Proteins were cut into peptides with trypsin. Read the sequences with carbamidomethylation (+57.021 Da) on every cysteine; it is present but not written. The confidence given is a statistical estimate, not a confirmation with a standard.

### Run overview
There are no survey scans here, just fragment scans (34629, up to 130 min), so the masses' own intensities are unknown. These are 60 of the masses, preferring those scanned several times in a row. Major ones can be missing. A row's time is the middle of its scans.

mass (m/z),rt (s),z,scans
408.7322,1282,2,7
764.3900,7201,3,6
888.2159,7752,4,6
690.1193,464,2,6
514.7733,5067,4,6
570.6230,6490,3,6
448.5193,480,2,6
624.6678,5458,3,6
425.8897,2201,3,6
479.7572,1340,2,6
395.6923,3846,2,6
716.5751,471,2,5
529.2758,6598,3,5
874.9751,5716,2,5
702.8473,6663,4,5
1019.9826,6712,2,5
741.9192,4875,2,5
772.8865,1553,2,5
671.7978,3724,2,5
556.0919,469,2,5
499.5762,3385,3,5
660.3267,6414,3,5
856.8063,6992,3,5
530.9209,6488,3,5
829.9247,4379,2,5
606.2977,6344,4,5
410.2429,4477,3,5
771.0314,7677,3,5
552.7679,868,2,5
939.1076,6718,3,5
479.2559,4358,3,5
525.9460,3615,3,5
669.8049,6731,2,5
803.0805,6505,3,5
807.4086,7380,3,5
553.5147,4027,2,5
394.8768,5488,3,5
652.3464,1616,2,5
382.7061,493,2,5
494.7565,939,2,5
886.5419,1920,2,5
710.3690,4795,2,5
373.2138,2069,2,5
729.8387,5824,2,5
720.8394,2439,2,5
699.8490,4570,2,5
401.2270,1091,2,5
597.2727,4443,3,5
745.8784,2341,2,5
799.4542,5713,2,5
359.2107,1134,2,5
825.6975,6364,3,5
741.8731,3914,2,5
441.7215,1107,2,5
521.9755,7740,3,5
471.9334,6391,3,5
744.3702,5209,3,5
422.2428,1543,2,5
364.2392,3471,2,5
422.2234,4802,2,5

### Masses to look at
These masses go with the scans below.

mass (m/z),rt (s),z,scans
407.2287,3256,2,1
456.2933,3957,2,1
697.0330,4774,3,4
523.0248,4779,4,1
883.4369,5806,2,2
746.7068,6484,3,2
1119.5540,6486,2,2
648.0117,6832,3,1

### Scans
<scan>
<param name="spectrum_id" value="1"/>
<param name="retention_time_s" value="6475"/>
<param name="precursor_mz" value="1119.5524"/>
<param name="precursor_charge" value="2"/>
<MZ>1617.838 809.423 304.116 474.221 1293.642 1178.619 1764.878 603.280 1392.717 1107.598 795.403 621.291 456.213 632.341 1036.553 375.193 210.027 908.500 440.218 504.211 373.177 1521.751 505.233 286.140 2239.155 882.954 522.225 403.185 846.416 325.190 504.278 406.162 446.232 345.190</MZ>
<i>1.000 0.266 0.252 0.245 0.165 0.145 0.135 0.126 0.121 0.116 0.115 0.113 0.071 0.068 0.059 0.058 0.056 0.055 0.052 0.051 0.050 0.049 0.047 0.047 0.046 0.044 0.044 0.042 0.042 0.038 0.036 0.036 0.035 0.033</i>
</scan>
Ranked matches:
* TSDVAFPGAVDAAQLYQQSAAK (99%)
Annotation: 504.28 [y5]; 632.34 [y6]; 795.40 [y7]; 908.50 [y8]; 1036.55 [y9]; 1107.60 [y10]; 1178.62 [y11]; 1293.64 [y12]; 1392.72 [y13]; 1617.84 [y16]; 809.42 [y16++]; 1764.88 [y17]; 882.95 [y17++]; 304.12 [b3]; 403.19 [b4]; 474.22 [b5]; 621.29 [b6]; 846.42 [b9]; 456.21 [b5-H2O]; 603.28 [b6-H2O]; 375.19 [a4]; 286.14 [internal DVA]; 325.19 [internal PGAV]; 373.18 [internal SDVA]; 440.22 [internal PGAVD]

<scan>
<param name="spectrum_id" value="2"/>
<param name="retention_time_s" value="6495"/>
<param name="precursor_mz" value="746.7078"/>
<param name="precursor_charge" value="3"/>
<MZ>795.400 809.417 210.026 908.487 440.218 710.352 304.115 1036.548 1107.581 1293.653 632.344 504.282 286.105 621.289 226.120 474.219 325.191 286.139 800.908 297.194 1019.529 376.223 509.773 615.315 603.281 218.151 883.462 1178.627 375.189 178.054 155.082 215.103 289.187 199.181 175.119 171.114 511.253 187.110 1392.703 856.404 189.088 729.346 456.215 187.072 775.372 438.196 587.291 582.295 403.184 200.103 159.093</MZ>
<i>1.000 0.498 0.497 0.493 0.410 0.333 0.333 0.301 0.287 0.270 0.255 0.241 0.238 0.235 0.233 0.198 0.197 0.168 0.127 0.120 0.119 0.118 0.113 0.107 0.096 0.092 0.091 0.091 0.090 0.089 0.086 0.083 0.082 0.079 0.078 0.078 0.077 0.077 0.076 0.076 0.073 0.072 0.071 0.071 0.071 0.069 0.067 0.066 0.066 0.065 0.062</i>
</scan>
Same neutral mass as scan 1, at another charge and at about the same time. The peaks in common include that scan's y7, y8, y9, y10, y11, y12, y13 and y16++.
Ranked matches:
* TSDVAFPGAVDAAQLYQQSAAK (99%)
Annotation: 218.15 [y2]; 289.19 [y3]; 376.22 [y4]; 504.28 [y5]; 632.34 [y6]; 795.40 [y7]; 908.49 [y8]; 1036.55 [y9]; 1107.58 [y10]; 1178.63 [y11]; 1293.65 [y12]; 1392.70 [y13]; 809.42 [y16++]; 189.09 [b2]; 304.12 [b3]; 403.18 [b4]; 474.22 [b5]; 621.29 [b6]; 775.37 [b8]; 615.32 [y6-NH3]; 1019.53 [y9-NH3]; 509.77 [y9-H2O++]; 800.91 [y16-NH3++]; 286.11 [b3-H2O]; 456.22 [b5-H2O]; 603.28 [b6-H2O]; 375.19 [a4]; 155.08 [internal PG]; 171.11 [internal VA]; 187.07 [internal DA]; 187.11 [internal DV-CO]; 200.10 [internal AQ]; 215.10 [internal DV]; 226.12 [internal PGA]; 286.14 [internal DVA]; 325.19 [internal PGAV]; 440.22 [internal PGAVD]; 511.25 [internal PGAVDA]

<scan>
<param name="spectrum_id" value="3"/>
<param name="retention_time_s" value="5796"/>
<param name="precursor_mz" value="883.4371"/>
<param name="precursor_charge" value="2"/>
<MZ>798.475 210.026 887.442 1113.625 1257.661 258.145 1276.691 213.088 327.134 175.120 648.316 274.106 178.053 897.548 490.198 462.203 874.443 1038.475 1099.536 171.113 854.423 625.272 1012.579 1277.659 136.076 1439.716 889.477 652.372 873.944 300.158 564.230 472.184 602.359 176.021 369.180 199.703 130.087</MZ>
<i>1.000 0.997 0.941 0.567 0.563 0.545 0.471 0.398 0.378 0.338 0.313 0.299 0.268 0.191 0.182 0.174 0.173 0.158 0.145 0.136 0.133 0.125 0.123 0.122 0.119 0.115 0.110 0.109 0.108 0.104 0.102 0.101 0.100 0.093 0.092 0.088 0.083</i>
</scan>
Ranked matches:
* GGPDYYTDVPVGDVAIK (90%)
Annotation: 602.36 [y6]; 798.48 [y8]; 897.55 [y9]; 1012.58 [y10]; 1113.63 [y11]; 1276.69 [y12]; 327.13 [b4]; 490.20 [b5]; 130.09 [y1-NH3]; 472.18 [b5-H2O]; 462.20 [a5]; 874.44 [parent-H2O++]; 369.18 [internal PVGD]; 136.08 [imm. Y]

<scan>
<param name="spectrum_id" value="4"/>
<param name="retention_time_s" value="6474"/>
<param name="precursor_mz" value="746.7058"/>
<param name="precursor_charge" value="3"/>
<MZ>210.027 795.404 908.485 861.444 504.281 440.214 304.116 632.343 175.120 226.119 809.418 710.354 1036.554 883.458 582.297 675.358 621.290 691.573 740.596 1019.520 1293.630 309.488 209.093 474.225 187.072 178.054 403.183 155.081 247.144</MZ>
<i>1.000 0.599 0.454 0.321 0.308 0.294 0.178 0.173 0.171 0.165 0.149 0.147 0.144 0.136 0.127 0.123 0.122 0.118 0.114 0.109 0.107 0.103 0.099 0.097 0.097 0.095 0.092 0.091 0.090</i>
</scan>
The same neutral mass as scan 1, at another charge and at about the same time. Recurring here: scan 1's b6, y5, y6, y7, y8, y9, y12 and y16++.
Ranked matches:
* TSDVAFPGAVDAAQLYQQSAAK (90%)
Annotation: 504.28 [y5]; 632.34 [y6]; 795.40 [y7]; 908.49 [y8]; 1036.55 [y9]; 1293.63 [y12]; 809.42 [y16++]; 304.12 [b3]; 403.18 [b4]; 474.23 [b5]; 621.29 [b6]; 1019.52 [y9-NH3]; 155.08 [internal PG]; 187.07 [internal DA]; 226.12 [internal PGA]; 440.21 [internal PGAVD]

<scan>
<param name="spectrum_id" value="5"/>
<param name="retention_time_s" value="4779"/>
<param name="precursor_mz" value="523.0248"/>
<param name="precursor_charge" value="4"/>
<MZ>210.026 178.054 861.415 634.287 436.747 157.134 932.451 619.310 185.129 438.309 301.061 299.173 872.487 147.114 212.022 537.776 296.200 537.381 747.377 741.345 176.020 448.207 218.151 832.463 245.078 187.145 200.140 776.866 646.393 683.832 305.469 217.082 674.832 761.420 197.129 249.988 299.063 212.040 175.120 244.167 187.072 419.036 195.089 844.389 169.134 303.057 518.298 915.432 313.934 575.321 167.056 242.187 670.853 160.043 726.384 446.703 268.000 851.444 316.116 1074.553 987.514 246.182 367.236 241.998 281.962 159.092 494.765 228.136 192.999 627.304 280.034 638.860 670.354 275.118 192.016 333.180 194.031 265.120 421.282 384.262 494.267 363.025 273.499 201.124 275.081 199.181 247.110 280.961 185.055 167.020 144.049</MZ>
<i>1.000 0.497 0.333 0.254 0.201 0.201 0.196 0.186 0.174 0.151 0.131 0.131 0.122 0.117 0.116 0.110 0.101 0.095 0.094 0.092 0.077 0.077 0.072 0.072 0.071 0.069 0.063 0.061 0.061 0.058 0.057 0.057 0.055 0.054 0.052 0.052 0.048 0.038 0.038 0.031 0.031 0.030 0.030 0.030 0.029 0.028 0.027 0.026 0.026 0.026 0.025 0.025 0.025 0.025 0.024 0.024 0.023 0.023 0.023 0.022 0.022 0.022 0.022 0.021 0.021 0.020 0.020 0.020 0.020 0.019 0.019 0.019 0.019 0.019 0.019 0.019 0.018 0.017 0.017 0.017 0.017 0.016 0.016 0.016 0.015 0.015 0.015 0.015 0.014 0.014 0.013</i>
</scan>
Ranked matches:
* KIPVVADEYSDPEKGSGAVK (99%)
Annotation: 147.11 [y1]; 246.18 [y2]; 518.30 [y6]; 646.39 [y7]; 872.49 [y9]; 436.75 [y9++]; 987.51 [y10]; 494.27 [y10++]; 1074.55 [y11]; 537.78 [y11++]; 619.31 [y12++]; 683.83 [y13++]; 741.35 [y14++]; 776.87 [y15++]; 242.19 [b2]; 438.31 [b4]; 537.38 [b5]; 674.83 [y13-H2O++]; 421.28 [b4-NH3]; 296.20 [b6-NH3++]; 228.14 [internal GAV]; 316.12 [internal ADE]; 367.24 [internal PVVA]; 494.77 [y10++ 13C]

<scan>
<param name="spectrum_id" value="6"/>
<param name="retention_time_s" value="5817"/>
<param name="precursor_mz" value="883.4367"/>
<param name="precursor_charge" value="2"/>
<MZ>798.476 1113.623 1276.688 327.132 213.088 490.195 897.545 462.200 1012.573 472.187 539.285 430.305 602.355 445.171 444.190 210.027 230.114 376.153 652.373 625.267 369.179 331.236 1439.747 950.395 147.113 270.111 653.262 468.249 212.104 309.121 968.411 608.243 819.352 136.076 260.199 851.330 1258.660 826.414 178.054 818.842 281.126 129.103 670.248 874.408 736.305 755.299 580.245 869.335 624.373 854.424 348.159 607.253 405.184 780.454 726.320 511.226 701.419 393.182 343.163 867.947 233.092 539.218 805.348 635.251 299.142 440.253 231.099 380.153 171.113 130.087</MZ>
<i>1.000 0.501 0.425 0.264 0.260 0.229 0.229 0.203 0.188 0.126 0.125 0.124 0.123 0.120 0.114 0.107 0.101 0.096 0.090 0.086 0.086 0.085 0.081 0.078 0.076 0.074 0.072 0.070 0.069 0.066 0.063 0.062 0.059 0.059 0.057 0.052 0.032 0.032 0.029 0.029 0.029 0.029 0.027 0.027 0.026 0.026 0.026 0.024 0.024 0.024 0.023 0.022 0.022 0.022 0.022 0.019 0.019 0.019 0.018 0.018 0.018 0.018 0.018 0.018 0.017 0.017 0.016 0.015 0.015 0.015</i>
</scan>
Same precursor as scan 3 and at about the same time. Shared peaks include that scan's b4, b5, y6, y8, y9, y10, y11 and y12.
Ranked matches:
* GGPDYYTDVPVGDVAIK (99%)
Annotation: 147.11 [y1]; 260.20 [y2]; 331.24 [y3]; 430.31 [y4]; 602.36 [y6]; 701.42 [y7]; 798.48 [y8]; 897.55 [y9]; 1012.57 [y10]; 1113.62 [y11]; 1276.69 [y12]; 1439.75 [y13]; 826.41 [y15++]; 212.10 [b3]; 327.13 [b4]; 490.20 [b5]; 653.26 [b6]; 869.34 [b8]; 968.41 [b9]; 129.10 [y1-H2O]; 130.09 [y1-NH3]; 309.12 [b4-H2O]; 472.19 [b5-H2O]; 635.25 [b6-H2O]; 736.31 [b7-H2O]; 851.33 [b8-H2O]; 950.40 [b9-H2O]; 462.20 [a5]; 625.27 [a6]; 171.11 [internal VA]; 213.09 [internal PD]; 270.11 [internal GPD]; 343.16 [internal GDVA]; 369.18 [internal PVGD]; 376.15 [internal PDY]; 468.25 [internal PVGDV]; 539.22 [internal PDYY]; 539.29 [internal PVGDVA]; 136.08 [imm. Y]

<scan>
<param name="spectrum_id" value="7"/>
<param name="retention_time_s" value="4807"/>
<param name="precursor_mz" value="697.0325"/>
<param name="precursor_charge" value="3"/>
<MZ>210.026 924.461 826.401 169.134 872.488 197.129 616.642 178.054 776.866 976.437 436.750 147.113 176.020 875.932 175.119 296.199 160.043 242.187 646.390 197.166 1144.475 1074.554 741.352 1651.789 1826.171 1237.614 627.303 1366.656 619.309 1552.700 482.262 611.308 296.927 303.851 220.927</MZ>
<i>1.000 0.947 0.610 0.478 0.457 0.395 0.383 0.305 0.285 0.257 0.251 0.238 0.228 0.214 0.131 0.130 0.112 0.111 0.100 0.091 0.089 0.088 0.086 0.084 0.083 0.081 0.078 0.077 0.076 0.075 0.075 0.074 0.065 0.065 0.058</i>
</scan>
Same neutral mass as scan 5, in a different charge state and at about the same time. Shared peaks include scan 5's y1, y7, y9, y9++, y11, y12++, y14++ and y15++.
Ranked matches:
* KIPVVADEYSDPEKGSGAVK (99%)
Annotation: 147.11 [y1]; 646.39 [y7]; 872.49 [y9]; 436.75 [y9++]; 1074.55 [y11]; 1237.61 [y12]; 619.31 [y12++]; 1366.66 [y13]; 741.35 [y14++]; 776.87 [y15++]; 1651.79 [y16]; 826.40 [y16++]; 875.93 [y17++]; 924.46 [y18++]; 616.64 [y18+++]; 242.19 [b2]; 296.20 [b6-NH3++]; 169.13 [internal PV-CO]; 197.13 [internal PV]; 482.26 [internal PVVAD]; 611.31 [internal PVVADE]

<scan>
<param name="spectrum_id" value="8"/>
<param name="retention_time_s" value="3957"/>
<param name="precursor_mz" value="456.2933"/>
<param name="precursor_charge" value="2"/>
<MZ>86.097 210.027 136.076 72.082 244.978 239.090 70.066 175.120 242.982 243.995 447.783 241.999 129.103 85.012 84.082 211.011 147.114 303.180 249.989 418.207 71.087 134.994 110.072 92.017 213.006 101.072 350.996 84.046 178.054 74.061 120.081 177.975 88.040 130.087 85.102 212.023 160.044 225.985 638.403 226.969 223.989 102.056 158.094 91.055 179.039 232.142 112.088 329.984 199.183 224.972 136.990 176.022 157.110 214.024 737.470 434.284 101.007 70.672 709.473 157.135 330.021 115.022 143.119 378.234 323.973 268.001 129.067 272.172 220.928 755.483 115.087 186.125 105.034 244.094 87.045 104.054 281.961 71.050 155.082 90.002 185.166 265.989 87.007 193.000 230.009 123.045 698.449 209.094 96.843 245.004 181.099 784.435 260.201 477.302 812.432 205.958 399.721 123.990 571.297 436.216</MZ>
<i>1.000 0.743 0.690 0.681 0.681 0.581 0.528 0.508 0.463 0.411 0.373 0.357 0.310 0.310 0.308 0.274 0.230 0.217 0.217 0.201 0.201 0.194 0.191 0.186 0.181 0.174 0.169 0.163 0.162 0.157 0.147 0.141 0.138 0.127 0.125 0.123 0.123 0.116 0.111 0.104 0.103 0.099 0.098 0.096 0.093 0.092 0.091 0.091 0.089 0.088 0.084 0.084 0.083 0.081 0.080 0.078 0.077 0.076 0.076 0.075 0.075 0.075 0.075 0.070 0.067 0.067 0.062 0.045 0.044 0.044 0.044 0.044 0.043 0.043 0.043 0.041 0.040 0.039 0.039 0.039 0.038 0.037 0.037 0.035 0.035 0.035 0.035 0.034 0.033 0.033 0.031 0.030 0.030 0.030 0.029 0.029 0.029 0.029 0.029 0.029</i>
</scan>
Ranked matches:
* RGLTPLVR (40%)
* anything else (60%)
Annotation: 175.12 [y1]; 755.48 [y7]; 638.40 [b6]; 737.47 [b7]; 157.11 [y1-H2O]; 158.09 [y1-NH3]; 709.47 [a7]; 447.78 [parent-NH3++]; 70.07 [imm. P]; 72.08 [imm. V]; 74.06 [imm. T]; 86.10 [imm. L/I]; 112.09 [imm. R-NH3]

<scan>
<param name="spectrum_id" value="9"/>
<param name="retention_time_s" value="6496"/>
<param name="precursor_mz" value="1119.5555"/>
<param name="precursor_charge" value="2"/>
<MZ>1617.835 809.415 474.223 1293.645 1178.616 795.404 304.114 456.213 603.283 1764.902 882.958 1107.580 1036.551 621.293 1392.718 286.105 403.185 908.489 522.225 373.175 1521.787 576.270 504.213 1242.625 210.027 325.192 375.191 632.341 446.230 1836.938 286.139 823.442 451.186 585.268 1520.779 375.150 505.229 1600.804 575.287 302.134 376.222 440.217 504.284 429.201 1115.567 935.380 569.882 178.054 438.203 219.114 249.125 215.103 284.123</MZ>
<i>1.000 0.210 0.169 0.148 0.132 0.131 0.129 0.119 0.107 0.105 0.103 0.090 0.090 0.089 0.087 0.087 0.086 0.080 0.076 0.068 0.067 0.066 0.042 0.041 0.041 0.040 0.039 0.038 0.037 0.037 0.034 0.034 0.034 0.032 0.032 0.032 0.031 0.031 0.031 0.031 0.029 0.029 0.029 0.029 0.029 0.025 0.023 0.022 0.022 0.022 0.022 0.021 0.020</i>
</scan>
Same neutral mass as scan 4, at another charge and at about the same time. Recurring here: that scan's b6, y5, y6, y7, y8, y9, y12 and y16++.
Ranked matches:
* TSDVAFPGAVDAAQLYQQSAAK (99%)
Annotation: 376.22 [y4]; 504.28 [y5]; 632.34 [y6]; 795.40 [y7]; 908.49 [y8]; 1036.55 [y9]; 1107.58 [y10]; 1178.62 [y11]; 1293.65 [y12]; 1392.72 [y13]; 1520.78 [y15]; 1617.84 [y16]; 809.42 [y16++]; 1764.90 [y17]; 882.96 [y17++]; 304.11 [b3]; 403.19 [b4]; 474.22 [b5]; 621.29 [b6]; 1600.80 [y16-NH3]; 286.11 [b3-H2O]; 456.21 [b5-H2O]; 603.28 [b6-H2O]; 375.19 [a4]; 446.23 [a5]; 215.10 [internal DV]; 219.11 [internal AF]; 284.12 [internal SDV-H2O]; 286.14 [internal DVA]; 302.13 [internal SDV]; 325.19 [internal PGAV]; 373.18 [internal SDVA]; 440.22 [internal PGAVD]

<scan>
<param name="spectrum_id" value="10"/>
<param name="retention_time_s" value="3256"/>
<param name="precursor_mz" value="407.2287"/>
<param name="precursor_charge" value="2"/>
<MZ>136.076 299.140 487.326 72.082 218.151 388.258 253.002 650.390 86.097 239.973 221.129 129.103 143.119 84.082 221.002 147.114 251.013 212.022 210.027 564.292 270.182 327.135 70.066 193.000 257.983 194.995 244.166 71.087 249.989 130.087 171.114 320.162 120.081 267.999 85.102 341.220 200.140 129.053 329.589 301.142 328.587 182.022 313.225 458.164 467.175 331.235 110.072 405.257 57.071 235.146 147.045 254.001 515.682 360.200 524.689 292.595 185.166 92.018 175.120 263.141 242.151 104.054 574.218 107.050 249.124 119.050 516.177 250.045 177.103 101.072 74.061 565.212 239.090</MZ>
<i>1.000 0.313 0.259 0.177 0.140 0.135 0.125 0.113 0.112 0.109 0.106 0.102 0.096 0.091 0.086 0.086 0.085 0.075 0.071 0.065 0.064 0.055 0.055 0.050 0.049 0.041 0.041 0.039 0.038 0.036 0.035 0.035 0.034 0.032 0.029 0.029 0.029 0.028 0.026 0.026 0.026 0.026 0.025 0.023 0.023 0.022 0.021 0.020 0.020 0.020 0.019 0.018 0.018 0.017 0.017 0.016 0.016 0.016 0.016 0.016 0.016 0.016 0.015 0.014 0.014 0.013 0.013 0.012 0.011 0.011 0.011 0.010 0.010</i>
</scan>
Ranked matches:
* YYVGLAK (99%)
Annotation: 147.11 [y1]; 218.15 [y2]; 331.24 [y3]; 388.26 [y4]; 487.33 [y5]; 244.17 [y5++]; 650.39 [y6]; 327.14 [b2]; 129.10 [y1-H2O]; 130.09 [y1-NH3]; 200.14 [y2-H2O]; 313.23 [y3-H2O]; 299.14 [a2]; 143.12 [internal GL-CO]; 171.11 [internal GL]; 235.15 [internal YV-CO]; 242.15 [internal GLA]; 263.14 [internal YV]; 270.18 [internal VGL]; 320.16 [internal YVG]; 341.22 [internal VGLA]; 72.08 [imm. V]; 84.08 [imm. K-NH3]; 86.10 [imm. L/I]; 136.08 [imm. Y]

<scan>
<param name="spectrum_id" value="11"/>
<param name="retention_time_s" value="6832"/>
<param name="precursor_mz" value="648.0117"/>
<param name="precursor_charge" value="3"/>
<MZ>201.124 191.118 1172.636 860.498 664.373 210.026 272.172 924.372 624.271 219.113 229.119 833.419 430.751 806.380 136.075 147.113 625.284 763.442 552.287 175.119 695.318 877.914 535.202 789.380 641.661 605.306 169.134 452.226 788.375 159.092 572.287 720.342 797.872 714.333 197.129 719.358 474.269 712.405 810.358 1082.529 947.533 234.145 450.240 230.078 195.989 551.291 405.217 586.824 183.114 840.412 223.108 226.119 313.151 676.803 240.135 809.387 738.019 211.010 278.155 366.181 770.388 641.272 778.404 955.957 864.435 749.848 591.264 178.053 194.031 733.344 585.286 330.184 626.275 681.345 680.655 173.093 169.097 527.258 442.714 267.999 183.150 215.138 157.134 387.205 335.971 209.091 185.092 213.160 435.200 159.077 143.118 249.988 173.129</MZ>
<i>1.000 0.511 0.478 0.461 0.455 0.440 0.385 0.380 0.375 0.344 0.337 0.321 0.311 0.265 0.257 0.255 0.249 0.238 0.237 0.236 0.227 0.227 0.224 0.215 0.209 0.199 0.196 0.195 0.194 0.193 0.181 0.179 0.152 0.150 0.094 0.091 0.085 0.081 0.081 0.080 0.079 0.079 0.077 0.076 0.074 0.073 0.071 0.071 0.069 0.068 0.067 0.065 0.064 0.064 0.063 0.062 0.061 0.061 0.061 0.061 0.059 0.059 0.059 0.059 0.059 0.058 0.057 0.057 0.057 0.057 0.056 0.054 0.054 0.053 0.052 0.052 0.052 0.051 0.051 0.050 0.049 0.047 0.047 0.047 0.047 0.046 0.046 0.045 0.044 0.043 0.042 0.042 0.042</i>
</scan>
Ranked matches:
* FAFEKFPGASPVLTTAMK (99%)
Annotation: 147.11 [y1]; 278.16 [y2]; 450.24 [y4]; 551.29 [y5]; 664.37 [y6]; 763.44 [y7]; 860.50 [y8]; 430.75 [y8++]; 947.53 [y9]; 474.27 [y9++]; 1172.64 [y12]; 586.82 [y12++]; 219.11 [b2]; 366.18 [b3]; 770.39 [b6]; 1082.53 [b10]; 605.31 [b5-H2O]; 191.12 [a2]; 226.12 [internal PGA]; 313.15 [internal PGAS]; 387.21 [internal FEK-H2O]; 405.22 [internal FEK]; 552.29 [internal FEKF]
Further peaks fit a co-eluting peptide: SYAHLFSPLGGDAGDNYR [z=3] - 175.12 [y1]; 452.23 [y3]; 572.29 [b5]; 695.32 [y6]; 719.36 [b6]

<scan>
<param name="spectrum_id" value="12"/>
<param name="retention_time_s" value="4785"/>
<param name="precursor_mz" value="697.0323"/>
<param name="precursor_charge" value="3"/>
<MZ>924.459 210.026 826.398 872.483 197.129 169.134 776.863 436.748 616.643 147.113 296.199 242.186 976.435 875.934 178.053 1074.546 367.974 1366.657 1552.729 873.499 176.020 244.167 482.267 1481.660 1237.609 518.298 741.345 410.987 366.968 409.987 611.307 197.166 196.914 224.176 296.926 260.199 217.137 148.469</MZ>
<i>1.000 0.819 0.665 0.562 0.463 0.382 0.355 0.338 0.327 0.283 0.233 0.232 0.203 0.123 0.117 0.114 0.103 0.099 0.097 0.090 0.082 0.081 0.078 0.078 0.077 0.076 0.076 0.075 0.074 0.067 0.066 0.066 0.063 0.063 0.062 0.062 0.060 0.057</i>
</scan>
The same precursor as scan 7 and at about the same time. Shared peaks include that scan's y12, y13, y14++, y15++, y16++, y17++, y18++ and y18+++.
Ranked matches:
* KIPVVADEYSDPEKGSGAVK (99%)
Annotation: 147.11 [y1]; 518.30 [y6]; 872.48 [y9]; 436.75 [y9++]; 1074.55 [y11]; 1237.61 [y12]; 1366.66 [y13]; 741.35 [y14++]; 1552.73 [y15]; 776.86 [y15++]; 826.40 [y16++]; 875.93 [y17++]; 924.46 [y18++]; 616.64 [y18+++]; 242.19 [b2]; 224.18 [b2-H2O]; 296.20 [b6-NH3++]; 169.13 [internal PV-CO]; 197.13 [internal PV]; 611.31 [internal PVVADE]

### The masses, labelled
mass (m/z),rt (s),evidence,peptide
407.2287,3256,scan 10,YYVGLAK
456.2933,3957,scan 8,RGLTPLVR (only a guess)
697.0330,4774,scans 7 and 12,KIPVVADEYSDPEKGSGAVK
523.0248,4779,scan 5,KIPVVADEYSDPEKGSGAVK
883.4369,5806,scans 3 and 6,GGPDYYTDVPVGDVAIK
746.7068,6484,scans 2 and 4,TSDVAFPGAVDAAQLYQQSAAK
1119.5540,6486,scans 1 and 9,TSDVAFPGAVDAAQLYQQSAAK
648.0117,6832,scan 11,FAFEKFPGASPVLTTAMK